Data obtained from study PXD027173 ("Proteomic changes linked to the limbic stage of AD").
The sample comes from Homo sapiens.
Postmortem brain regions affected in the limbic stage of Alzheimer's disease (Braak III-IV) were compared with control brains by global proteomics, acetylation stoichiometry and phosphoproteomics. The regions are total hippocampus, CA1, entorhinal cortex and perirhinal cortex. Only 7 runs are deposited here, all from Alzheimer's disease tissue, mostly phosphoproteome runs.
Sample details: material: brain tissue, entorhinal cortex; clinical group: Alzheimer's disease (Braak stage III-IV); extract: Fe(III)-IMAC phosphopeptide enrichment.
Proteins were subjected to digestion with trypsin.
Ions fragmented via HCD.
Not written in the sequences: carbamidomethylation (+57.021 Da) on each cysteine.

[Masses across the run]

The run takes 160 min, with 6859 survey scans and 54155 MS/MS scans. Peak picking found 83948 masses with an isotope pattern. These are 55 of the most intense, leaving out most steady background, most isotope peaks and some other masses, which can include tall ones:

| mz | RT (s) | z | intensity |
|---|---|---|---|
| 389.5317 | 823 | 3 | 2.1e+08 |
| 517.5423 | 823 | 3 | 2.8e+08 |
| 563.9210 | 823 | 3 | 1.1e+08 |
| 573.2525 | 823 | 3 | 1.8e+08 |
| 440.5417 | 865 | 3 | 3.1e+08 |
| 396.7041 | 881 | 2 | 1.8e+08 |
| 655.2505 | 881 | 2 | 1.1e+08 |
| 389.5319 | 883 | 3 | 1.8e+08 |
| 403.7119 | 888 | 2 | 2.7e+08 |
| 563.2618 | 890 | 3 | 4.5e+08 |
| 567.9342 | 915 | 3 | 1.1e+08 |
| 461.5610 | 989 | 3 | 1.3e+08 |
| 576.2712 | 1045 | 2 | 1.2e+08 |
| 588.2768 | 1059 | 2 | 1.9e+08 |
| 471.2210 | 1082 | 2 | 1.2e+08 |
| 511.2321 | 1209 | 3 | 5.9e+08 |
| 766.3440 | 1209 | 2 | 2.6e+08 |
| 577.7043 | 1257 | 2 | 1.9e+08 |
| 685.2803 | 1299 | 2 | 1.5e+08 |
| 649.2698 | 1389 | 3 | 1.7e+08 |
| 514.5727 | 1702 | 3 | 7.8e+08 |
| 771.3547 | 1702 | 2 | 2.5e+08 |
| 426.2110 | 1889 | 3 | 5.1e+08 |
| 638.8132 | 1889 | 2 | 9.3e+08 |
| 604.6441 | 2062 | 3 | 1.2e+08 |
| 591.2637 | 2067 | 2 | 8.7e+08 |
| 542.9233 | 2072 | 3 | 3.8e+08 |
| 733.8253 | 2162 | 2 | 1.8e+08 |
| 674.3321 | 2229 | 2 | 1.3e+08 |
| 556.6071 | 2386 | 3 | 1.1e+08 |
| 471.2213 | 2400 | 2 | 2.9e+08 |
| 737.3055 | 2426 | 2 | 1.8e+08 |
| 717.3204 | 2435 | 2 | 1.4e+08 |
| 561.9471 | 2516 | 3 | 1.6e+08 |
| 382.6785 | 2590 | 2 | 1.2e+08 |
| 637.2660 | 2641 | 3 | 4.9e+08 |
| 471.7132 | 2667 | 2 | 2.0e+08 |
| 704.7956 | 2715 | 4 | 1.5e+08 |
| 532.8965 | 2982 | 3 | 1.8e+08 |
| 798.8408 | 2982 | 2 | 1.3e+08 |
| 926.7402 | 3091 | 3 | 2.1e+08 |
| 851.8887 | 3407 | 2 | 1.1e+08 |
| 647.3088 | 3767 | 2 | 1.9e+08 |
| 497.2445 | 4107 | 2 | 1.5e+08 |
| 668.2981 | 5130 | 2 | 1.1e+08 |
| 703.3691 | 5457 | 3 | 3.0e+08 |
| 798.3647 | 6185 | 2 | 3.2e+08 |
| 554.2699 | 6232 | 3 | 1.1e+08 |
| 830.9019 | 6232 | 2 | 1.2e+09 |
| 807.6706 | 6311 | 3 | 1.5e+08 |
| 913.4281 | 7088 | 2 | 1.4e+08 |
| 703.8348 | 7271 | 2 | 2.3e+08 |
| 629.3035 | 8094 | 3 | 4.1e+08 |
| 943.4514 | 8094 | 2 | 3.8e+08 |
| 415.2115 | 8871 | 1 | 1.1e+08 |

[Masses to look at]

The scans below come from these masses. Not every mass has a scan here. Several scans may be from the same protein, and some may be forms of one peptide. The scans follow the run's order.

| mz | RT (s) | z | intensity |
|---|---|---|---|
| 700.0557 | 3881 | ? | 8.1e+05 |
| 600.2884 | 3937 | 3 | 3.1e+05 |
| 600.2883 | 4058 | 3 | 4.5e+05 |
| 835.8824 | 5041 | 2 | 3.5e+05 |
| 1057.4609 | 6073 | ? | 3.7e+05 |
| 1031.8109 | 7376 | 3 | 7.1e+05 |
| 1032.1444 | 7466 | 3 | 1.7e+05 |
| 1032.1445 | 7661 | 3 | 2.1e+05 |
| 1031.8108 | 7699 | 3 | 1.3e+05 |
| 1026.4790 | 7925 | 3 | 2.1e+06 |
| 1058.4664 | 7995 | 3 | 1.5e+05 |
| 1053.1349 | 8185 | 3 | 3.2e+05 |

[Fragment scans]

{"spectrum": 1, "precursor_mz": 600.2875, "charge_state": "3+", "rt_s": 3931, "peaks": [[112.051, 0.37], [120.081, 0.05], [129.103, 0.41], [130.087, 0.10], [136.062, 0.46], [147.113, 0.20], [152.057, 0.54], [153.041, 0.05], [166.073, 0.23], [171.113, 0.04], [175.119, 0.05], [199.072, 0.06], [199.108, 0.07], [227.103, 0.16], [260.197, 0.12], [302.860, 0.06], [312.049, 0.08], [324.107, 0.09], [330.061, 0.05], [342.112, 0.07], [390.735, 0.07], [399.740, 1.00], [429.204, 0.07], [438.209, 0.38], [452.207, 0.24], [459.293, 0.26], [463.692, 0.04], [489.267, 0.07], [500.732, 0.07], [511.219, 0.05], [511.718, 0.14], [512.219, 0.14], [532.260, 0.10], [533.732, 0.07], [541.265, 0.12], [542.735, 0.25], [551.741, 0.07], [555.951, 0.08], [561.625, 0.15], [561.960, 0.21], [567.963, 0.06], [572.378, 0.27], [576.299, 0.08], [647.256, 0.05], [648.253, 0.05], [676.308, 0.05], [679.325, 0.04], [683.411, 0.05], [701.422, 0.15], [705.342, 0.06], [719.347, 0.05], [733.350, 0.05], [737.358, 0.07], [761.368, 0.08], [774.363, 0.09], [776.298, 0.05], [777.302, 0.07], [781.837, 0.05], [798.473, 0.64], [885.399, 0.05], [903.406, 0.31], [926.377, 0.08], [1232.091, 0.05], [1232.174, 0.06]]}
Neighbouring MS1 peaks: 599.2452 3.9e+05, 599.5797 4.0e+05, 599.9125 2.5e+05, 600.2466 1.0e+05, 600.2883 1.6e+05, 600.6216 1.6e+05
Putative peptide: KVSSSSES(ph)EPELAQLK
Chance of being right: 0.98
Lower-ranked matches: none close
Annotated peaks:
y7++ 399.740
y7 798.473
y1-H2O 129.103
b9-H3PO4 903.406
y5 572.378
y4 459.293
b9-H3PO4++ 452.207
y1 147.113
EP internal 227.103
y6 701.422
y2 260.197
y1-NH3 130.087
b8-H3PO4 774.363
b6 576.299
b10-H3PO4++ 500.732
EP-CO internal 199.108
b5 489.267
y7-H2O++ 390.735
y14-H3PO4++ 737.358
b7 705.342
y6-H2O 683.411

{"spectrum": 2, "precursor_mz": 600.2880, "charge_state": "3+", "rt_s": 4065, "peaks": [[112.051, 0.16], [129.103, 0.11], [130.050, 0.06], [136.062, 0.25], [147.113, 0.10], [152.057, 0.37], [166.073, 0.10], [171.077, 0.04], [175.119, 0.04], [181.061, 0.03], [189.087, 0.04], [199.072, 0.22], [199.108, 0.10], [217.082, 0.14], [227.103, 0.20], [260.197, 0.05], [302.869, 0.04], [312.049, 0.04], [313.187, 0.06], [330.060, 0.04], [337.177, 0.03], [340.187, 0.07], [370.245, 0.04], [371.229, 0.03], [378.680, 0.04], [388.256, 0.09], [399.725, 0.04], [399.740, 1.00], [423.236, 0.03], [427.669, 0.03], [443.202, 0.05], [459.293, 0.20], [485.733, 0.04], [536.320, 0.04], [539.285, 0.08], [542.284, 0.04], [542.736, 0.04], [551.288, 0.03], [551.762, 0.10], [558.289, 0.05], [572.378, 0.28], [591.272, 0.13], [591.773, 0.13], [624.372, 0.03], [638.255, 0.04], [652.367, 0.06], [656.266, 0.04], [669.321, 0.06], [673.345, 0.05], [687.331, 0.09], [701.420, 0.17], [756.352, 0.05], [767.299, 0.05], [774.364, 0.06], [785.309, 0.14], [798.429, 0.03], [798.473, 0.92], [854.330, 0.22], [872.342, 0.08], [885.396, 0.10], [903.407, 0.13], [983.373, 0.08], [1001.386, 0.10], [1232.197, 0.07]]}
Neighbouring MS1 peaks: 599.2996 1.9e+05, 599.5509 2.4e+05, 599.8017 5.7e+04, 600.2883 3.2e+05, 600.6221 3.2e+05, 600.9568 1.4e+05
Putative peptide: KVSS(ph)SSESEPELAQLK
Chance of being right: 0.40
Lower-ranked matches: KVS(ph)SSSESEPELAQLK, 0.30; KVSSS(ph)SESEPELAQLK, 0.20; KVSSSS(ph)ESEPELAQLK, 0.05
The fragments leave the site open.
Annotated peaks for the leading candidate:
y7++ 399.740
y7 798.473
y5 572.378
SE-H2O internal 199.072
b8-H2O 854.330
EP internal 227.103
y4 459.293
y6 701.420
SE internal 217.082
b7 785.309
b9-H3PO4 903.407
y1-H2O 129.103
EP-CO internal 199.108
b9 1001.386
y1 147.113
b7-H3PO4 687.331
y3 388.256
PELAQ internal 539.285
b9-H2O 983.373
b8 872.342
PEL internal 340.187
LAQ internal 313.187
PELAQL internal 652.367
b8-H3PO4 774.364
b7-H2O 767.299
y2 260.197
b6-H3PO4 558.289
SE-CO internal 189.087
y3-H2O 370.245
b6-H2O 638.255
b6 656.266
b8-H2O++ 427.669
y3-NH3 371.229

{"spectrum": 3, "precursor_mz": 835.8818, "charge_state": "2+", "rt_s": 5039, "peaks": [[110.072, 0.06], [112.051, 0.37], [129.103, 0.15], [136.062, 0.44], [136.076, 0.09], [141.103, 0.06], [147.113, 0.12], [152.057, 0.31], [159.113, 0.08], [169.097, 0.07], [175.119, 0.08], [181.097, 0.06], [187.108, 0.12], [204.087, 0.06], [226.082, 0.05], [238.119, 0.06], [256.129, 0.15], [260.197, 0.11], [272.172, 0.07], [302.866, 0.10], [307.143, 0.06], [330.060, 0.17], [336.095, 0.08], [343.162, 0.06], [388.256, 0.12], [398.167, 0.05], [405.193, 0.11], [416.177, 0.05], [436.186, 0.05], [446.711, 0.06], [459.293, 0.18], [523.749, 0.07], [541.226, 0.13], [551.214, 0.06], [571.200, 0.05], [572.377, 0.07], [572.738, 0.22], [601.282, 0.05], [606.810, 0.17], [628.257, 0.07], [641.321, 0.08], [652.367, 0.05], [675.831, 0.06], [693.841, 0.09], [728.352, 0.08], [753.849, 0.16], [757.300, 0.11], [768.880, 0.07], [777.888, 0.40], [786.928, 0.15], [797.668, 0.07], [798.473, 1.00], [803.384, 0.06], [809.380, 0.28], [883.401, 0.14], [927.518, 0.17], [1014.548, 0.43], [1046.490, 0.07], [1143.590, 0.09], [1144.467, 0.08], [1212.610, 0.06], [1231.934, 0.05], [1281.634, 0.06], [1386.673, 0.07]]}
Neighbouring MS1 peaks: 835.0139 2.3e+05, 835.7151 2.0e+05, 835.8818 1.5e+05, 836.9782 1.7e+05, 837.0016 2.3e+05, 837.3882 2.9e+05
Putative peptide: VSS(ph)SSESEPELAQLK
Chance of being right: 0.50
Lower-ranked matches: VSSSS(ph)ESEPELAQLK, 0.40; VSSS(ph)SESEPELAQLK, 0.05
The fragments leave the site open.
Annotated peaks for the leading candidate:
y7 798.473
y9 1014.548
y4 459.293
y11-H2O++ 606.810
y8 927.518
b3-H3PO4 256.129
y1-H2O 129.103
y1 147.113
b2 187.108
y3 388.256
y2 260.197
y10 1143.590
y13-H3PO4++ 693.841
a2 159.113
b3-H2O 336.095
y13-H3PO4 1386.673
b2-H2O 169.097
y5 572.377
y11-H2O 1212.610
b4-H3PO4 343.162
PELAQL internal 652.367

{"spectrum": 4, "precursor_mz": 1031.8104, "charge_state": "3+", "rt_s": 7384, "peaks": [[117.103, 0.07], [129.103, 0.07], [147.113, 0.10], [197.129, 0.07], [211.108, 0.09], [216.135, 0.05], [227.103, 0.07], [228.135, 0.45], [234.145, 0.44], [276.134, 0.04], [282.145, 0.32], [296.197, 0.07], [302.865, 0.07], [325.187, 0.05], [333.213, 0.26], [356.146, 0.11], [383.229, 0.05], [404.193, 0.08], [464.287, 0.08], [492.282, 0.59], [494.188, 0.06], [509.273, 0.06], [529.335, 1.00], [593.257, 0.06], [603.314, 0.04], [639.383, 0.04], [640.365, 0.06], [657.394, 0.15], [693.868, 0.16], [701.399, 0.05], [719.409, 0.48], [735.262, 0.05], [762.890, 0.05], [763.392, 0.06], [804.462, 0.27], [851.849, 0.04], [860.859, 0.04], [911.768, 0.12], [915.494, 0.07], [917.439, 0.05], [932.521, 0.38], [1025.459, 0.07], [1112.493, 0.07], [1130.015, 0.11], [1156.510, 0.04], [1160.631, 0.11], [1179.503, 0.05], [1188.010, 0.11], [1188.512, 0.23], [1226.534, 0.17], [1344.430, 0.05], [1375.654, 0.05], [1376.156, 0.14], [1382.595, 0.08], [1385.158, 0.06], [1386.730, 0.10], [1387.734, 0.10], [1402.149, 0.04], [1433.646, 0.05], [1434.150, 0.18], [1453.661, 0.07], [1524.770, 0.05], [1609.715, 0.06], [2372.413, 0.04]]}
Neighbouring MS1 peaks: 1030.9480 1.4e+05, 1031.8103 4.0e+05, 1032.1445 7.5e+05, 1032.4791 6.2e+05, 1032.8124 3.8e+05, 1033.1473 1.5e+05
Putative peptide: VQPPSPLPSSM(ox)DSNSS(ph)PEEVQFQPVVSK
Chance of being right: 0.60
Lower-ranked matches: VQPPSPLPSSM(ox)DSNS(ph)SPEEVQFQPVVSK, 0.20; VQPPSPLPSSM(ox)DS(ph)NSSPEEVQFQPVVSK, 0.05; VQPPSPLPSS(ph)M(ox)DSNSSPEEVQFQPVVSK, 0.05
The fragments leave the site open.
Annotated peaks for the leading candidate:
y5 529.335
PPSPL internal 492.282
b7 719.409
b2 228.135
y2 234.145
y8 932.521
PPS internal 282.145
y7 804.462
y3 333.213
y21++ isotope 1188.512
y26++ isotope 1434.150
y12++ 693.868
y6 657.394
PEE internal 356.146
y21++ 1188.010
y10 1160.631
y12 isotope 1387.734
y1 147.113
y12 1386.730
b2-NH3 211.108
QFQ internal 404.193
y1-H2O 129.103
PE internal 227.103
PVV internal 296.197
y8-NH3 915.494
b14 1453.661
PV internal 197.129
y6-NH3 640.365
b5 509.273
b16-H3PO4 1609.715
y26++ 1433.646
b7-H2O 701.399
y2-H2O 216.135
PVVS internal 383.229
y21-NH3++ 1179.503
b3 325.187
y6-H2O 639.383
QF internal 276.134

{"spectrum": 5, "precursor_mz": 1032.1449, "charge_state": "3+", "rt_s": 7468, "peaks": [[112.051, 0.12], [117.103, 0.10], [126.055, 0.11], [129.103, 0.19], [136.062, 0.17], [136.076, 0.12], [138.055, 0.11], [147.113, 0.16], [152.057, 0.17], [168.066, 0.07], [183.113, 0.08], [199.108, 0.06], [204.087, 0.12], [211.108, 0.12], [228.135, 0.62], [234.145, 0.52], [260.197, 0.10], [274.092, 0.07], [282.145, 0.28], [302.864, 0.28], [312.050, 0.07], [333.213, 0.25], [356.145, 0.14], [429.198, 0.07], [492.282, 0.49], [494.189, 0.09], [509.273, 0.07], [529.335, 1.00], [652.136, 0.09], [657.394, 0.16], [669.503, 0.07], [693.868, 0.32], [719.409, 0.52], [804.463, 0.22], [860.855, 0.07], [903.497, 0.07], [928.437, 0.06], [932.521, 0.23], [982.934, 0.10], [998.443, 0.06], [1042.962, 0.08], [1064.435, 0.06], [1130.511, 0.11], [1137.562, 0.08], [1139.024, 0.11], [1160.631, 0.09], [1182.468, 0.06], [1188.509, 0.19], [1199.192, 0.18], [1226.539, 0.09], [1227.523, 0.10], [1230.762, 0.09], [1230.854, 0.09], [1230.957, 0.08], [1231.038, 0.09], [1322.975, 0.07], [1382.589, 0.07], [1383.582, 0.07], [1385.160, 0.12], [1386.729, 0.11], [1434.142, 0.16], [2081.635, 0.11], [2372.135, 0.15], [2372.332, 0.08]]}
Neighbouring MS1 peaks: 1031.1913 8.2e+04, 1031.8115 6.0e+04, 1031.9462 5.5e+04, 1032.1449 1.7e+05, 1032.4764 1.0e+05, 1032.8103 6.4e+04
Putative peptide: VQPPSPLPSSM(ox)DSNSS(ph)PEEVQFQPVVSK at M+1
Chance of being right: 0.60
Lower-ranked matches: VQPPSPLPSSM(ox)DSNS(ph)SPEEVQFQPVVSK at M+1, 0.20; VQPPSPLPSSM(ox)DS(ph)NSSPEEVQFQPVVSK at M+1, 0.15
The fragments leave the site open.
Annotated peaks for the leading candidate:
y5 529.335
b2 228.135
y2 234.145
b7 719.409
PPSPL internal 492.282
y12++ 693.868
PPS internal 282.145
y3 333.213
y8 932.521
y7 804.463
y1-H2O 129.103
y1 147.113
y6 657.394
PEE internal 356.145
b2-NH3 211.108
y21-H3PO4++ 1139.024
y12 1386.729
y10 1160.631
b11 1137.562
b9 903.497
b5 509.273

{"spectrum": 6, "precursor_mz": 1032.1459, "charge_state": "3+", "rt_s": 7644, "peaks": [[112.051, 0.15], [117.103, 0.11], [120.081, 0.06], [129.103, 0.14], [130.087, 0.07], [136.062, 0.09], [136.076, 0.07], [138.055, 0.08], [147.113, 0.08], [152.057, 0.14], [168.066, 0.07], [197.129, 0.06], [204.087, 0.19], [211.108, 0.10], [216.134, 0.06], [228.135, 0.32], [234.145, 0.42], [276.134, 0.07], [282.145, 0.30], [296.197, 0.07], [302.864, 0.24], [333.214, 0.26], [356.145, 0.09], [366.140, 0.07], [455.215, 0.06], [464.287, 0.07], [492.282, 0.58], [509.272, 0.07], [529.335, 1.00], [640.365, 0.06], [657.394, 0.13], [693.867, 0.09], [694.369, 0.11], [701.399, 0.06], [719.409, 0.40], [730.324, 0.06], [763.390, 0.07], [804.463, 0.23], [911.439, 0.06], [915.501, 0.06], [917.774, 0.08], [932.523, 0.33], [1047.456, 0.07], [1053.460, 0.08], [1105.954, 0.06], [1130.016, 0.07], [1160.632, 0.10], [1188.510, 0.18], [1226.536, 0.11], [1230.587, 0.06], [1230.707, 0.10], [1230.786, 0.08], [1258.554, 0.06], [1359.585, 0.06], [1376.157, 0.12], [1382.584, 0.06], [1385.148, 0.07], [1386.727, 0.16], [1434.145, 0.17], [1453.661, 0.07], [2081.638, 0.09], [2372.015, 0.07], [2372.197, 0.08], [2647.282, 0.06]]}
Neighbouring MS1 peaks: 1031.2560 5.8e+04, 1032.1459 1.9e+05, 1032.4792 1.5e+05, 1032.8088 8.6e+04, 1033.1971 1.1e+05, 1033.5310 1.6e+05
Putative peptide: VQPPSPLPSSM(ox)DSNSS(ph)PEEVQFQPVVSK at M+1
Chance of being right: 0.60
Lower-ranked matches: VQPPSPLPSSM(ox)DSNS(ph)SPEEVQFQPVVSK at M+1, 0.10
The fragments leave the site open.
Annotated peaks for the leading candidate:
y5 529.335
PPSPL internal 492.282
y2 234.145
b7 719.409
y8 932.523
b2 228.135
PPS internal 282.145
y3 333.214
y7 804.463
y12 1386.727
y1-H2O 129.103
y6 657.394
y12++ isotope 694.369
y10 1160.632
b2-NH3 211.108
PEE internal 356.145
y12++ 693.867
y1 147.113
PVV internal 296.197
b14 1453.661
QF internal 276.134
b5 509.272
y1-NH3 130.087
y6-NH3 640.365
b7-H2O 701.399
y2-H2O 216.134
PV internal 197.129
F immonium 120.081
y8-NH3 915.501
PEEV internal 455.215

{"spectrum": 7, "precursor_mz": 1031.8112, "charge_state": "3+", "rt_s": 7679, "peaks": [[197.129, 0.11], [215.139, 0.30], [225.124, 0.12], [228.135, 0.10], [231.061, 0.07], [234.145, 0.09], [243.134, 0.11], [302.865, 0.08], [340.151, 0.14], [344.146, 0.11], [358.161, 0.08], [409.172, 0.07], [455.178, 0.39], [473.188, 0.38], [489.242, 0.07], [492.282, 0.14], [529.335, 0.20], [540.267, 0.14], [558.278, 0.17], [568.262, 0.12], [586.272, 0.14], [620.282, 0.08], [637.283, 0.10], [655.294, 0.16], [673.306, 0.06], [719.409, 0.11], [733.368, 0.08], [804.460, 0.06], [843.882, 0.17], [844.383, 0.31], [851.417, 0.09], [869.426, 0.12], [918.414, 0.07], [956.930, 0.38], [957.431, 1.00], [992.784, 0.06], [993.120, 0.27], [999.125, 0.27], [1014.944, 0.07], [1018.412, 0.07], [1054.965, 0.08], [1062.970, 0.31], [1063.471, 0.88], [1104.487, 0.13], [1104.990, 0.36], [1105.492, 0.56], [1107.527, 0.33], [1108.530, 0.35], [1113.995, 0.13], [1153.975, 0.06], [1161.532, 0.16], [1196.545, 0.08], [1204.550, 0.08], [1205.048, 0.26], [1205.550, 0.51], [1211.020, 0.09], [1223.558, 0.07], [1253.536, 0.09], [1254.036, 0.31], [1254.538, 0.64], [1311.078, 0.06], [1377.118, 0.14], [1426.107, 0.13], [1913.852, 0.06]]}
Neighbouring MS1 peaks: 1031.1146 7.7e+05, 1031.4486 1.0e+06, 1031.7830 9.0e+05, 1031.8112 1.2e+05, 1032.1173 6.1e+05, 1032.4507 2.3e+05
Putative peptide: VQPPSPLPSSM(ox)DSNSS(ph)PEEVQFQPVVSK
Chance of being right: 0.30
Lower-ranked matches: VQPPSPLPSSM(ox)DSNS(ph)SPEEVQFQPVVSK, 0.10; VQPPSPLPS(ph)SM(ox)DSNSSPEEVQFQPVVSK, 0.05
The fragments leave the site open.
Annotated peaks for the leading candidate:
y5 529.335
b7 719.409
b2 228.135
y2 234.145
y7 804.460

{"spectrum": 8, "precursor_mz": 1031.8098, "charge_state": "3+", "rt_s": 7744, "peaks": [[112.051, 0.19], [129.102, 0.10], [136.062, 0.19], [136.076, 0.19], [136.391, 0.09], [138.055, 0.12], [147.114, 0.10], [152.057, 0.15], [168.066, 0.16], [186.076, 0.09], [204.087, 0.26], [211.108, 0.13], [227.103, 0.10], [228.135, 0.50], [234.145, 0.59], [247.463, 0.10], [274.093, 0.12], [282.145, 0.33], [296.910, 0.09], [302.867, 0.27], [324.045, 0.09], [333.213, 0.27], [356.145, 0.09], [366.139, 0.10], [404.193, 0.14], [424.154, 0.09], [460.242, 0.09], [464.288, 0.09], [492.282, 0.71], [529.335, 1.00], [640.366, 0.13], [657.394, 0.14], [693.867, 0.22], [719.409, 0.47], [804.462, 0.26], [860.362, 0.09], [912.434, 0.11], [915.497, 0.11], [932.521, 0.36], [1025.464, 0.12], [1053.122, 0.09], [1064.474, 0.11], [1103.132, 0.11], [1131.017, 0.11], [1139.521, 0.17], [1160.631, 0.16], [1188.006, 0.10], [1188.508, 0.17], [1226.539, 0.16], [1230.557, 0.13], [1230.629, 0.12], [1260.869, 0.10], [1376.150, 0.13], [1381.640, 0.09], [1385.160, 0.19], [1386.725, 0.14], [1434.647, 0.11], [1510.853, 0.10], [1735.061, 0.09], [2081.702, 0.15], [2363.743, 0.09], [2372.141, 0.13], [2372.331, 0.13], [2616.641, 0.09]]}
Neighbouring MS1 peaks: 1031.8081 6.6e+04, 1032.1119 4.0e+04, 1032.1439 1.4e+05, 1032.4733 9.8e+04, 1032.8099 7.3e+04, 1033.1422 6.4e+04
Putative peptide: VQPPSPLPSSM(ox)DSNSS(ph)PEEVQFQPVVSK
Chance of being right: 0.40
Lower-ranked matches: VQPPSPLPSSM(ox)DSNS(ph)SPEEVQFQPVVSK, 0.15; VQPPSPLPSSM(ox)DS(ph)NSSPEEVQFQPVVSK, 0.10; VQPPSPLPSS(ph)M(ox)DSNSSPEEVQFQPVVSK, 0.10
The fragments leave the site open.
Annotated peaks for the leading candidate:
y5 529.335
PPSPL internal 492.282
y2 234.145
b2 228.135
b7 719.409
y8 932.521
PPS internal 282.145
y3 333.213
y7 804.462
y12++ 693.867
y21++ isotope 1188.508
y10 1160.631
y12 1386.725
QFQ internal 404.193
y6 657.394
b2-NH3 211.108
y6-NH3 640.366
y8-NH3 915.497
PE internal 227.103
y1-H2O 129.102
y1 147.114
y21++ 1188.006
PEE internal 356.145

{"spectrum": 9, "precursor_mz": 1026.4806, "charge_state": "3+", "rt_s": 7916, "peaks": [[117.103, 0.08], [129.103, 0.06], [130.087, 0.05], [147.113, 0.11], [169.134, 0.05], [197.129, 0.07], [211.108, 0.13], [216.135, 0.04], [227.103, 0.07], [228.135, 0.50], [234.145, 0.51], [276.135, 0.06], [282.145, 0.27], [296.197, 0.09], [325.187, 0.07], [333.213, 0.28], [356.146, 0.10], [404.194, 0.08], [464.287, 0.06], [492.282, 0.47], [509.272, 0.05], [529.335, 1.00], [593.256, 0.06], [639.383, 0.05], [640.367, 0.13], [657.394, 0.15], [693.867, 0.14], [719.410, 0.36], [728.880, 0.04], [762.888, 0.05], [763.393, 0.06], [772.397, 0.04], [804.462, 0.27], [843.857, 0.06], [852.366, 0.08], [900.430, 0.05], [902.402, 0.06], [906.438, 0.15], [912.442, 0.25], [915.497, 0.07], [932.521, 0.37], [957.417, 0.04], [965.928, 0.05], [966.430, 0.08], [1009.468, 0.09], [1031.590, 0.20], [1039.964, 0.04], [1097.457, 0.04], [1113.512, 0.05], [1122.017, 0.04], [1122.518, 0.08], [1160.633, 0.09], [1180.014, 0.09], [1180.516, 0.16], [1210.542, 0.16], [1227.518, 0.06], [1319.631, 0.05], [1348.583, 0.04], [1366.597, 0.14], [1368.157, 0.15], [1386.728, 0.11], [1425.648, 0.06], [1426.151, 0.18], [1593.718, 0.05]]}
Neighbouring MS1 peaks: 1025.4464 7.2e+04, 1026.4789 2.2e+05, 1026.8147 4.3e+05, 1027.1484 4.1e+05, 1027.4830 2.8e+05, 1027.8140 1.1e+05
Putative peptide: VQPPSPLPSSMDSNSS(ph)PEEVQFQPVVSK
Chance of being right: 0.40
Lower-ranked matches: VQPPSPLPSSMDSNS(ph)SPEEVQFQPVVSK, 0.20; VQPPSPLPSSMDS(ph)NSSPEEVQFQPVVSK, 0.15; VQPPSPLPSS(ph)MDSNSSPEEVQFQPVVSK, 0.15
The fragments leave the site open.
Annotated peaks for the leading candidate:
y5 529.335
y2 234.145
b2 228.135
PPSPL internal 492.282
y8 932.521
b7 719.410
y3 333.213
y7 804.462
PPS internal 282.145
y9 1031.590
y26++ isotope 1426.151
y21++ isotope 1180.516
y6 657.394
y12++ 693.867
b2-NH3 211.108
y6-NH3 640.367
y1 147.113
y12 1386.728
PEE internal 356.146
y10 1160.633
y21++ 1180.014
PVV internal 296.197
QFQ internal 404.194
PV internal 197.129
b3 325.187
y8-NH3 915.497
PE internal 227.103
QF internal 276.135
y1-H2O 129.103
y26++ 1425.648
b16-H3PO4 1593.718
y6-H2O 639.383
y1-NH3 130.087
PV-CO internal 169.134
b5 509.272
y2-H2O 216.135

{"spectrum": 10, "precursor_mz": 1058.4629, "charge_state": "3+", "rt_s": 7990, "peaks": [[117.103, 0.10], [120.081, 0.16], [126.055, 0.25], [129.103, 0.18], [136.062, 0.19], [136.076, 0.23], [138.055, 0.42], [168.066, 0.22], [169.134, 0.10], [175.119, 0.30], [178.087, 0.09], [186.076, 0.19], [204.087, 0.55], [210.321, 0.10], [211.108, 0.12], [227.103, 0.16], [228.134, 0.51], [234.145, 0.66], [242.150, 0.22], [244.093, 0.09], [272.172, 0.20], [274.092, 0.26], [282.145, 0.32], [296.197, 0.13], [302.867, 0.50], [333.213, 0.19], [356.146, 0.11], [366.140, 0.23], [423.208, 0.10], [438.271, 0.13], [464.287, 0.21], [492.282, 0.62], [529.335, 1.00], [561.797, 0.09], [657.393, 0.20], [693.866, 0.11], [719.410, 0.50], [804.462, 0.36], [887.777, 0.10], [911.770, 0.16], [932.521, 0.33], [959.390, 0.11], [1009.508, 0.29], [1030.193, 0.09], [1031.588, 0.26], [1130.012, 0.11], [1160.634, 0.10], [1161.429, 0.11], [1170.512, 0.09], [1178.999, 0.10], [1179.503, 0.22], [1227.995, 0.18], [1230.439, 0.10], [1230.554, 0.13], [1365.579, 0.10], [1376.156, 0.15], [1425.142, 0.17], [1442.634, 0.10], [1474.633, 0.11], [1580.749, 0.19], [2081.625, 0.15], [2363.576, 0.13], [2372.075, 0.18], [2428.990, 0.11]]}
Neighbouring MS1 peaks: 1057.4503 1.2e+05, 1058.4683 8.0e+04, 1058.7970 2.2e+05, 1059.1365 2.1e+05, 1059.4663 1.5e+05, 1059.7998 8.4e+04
Putative peptide: VQPPSPLPSSM(ox)DSNS(ph)S(ph)PEEVQFQPVVSK
Chance of being right: 0.25
Lower-ranked matches: VQPPSPLPSSM(ox)DS(ph)NSS(ph)PEEVQFQPVVSK, 0.15; VQPPSPLPSS(ph)M(ox)DSNSS(ph)PEEVQFQPVVSK, 0.15; VQPPSPLPS(ph)SM(ox)DSNSS(ph)PEEVQFQPVVSK, 0.10
The fragments leave the site open.
Annotated peaks for the leading candidate:
y5 529.335
y2 234.145
PPSPL internal 492.282
b2 228.134
b7 719.410
y7 804.462
y8 932.521
PPS internal 282.145
y9 1031.588
y21-H3PO4++ isotope 1179.503
y6 657.393
y3 333.213
y1-H2O 129.103
y21++ 1227.995
F immonium 120.081
PVV internal 296.197
b2-NH3 211.108
PEE internal 356.146
y12++ 693.866
y21-H3PO4++ 1178.999
y10 1160.634

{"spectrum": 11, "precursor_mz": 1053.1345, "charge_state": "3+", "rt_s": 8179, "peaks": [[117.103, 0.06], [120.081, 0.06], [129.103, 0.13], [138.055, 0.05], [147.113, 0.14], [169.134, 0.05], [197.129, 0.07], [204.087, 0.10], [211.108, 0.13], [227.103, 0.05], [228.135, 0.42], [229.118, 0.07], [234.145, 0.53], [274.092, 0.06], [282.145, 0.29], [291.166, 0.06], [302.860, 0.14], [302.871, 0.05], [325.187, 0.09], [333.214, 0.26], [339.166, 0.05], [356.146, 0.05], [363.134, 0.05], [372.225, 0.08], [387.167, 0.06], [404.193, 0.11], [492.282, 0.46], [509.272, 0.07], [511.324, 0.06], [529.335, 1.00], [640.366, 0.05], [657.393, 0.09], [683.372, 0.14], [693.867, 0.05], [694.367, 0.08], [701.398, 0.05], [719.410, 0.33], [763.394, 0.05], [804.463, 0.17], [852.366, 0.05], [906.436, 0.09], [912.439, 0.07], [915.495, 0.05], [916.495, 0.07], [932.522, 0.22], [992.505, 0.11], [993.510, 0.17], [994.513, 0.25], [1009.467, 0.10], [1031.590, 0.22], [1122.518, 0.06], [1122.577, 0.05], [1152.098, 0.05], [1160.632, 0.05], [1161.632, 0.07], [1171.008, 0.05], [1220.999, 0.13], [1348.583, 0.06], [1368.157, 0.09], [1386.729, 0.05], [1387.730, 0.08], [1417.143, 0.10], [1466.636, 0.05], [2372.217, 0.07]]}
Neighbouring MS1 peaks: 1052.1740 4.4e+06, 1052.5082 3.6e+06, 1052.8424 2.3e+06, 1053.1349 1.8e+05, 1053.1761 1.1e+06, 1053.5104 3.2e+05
Putative peptide: VQPPSPLPSSMDSNS(ph)S(ph)PEEVQFQPVVSK
Chance of being right: 0.25
Lower-ranked matches: VQPPSPLPSSMDS(ph)NSS(ph)PEEVQFQPVVSK, 0.20; VQPPSPLPSS(ph)MDSNSS(ph)PEEVQFQPVVSK, 0.15; VQPPSPLPS(ph)SMDSNSS(ph)PEEVQFQPVVSK, 0.15
The fragments leave the site open.
Annotated peaks for the leading candidate:
y5 529.335
y2 234.145
PPSPL internal 492.282
b2 228.135
b7 719.410
PPS internal 282.145
y3 333.214
y9 1031.590
y8 932.522
y7 804.463
y1 147.113
b2-NH3 211.108
y1-H2O 129.103
QFQ internal 404.193
b3 325.187
y6 657.393
y12++ isotope 694.367
y12 isotope 1387.730
b5 509.272
EV internal 229.118
y10 isotope 1161.632
PV internal 197.129
F immonium 120.081
y5-H2O 511.324
y12++ 693.867
y6-NH3 640.366
PE internal 227.103
y12 1386.729
b7-H2O 701.398
PEE internal 356.146
y8-NH3 915.495
PV-CO internal 169.134
y10 1160.632
y21-H3PO4++ 1171.008

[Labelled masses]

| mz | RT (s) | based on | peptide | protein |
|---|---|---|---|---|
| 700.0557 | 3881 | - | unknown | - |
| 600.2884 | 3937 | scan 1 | KVSSSSES(ph)EPELAQLK | ANK2 |
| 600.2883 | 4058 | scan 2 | KVSS(ph)SSESEPELAQLK (site uncertain) | ANK2 |
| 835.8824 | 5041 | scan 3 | VSS(ph)SSESEPELAQLK (site uncertain) | ANK2 |
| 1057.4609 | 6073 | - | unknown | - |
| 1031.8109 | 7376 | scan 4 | VQPPSPLPSSM(ox)DSNSS(ph)PEEVQFQPVVSK (site uncertain) | ANK2 |
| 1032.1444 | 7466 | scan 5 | VQPPSPLPSSM(ox)DSNSS(ph)PEEVQFQPVVSK at M+1 (site uncertain) | ANK2 |
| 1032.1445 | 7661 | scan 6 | VQPPSPLPSSM(ox)DSNSS(ph)PEEVQFQPVVSK at M+1 (uncertain) | ANK2, if the peptide is right |
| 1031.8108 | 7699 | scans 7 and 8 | VQPPSPLPSSM(ox)DSNSS(ph)PEEVQFQPVVSK (only a guess) | ANK2, if the peptide is right |
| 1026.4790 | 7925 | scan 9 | VQPPSPLPSSMDSNSS(ph)PEEVQFQPVVSK (site uncertain) | ANK2 |
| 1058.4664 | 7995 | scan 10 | VQPPSPLPSSM(ox)DSNS(ph)S(ph)PEEVQFQPVVSK (only a guess) | ANK2, if the peptide is right |
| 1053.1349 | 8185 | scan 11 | VQPPSPLPSSMDSNS(ph)S(ph)PEEVQFQPVVSK (only a guess) | ANK2, if the peptide is right |

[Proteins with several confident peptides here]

- Scans 1, 2, 3, 4, 5 and 9: 3 peptides of Ankyrin-2 (ANK2, Q01484). These scans cover residues 2659-2674 and 2689-2716 of its 3957 residues. Scans 6, 7, 8, 10 and 11 may belong here too.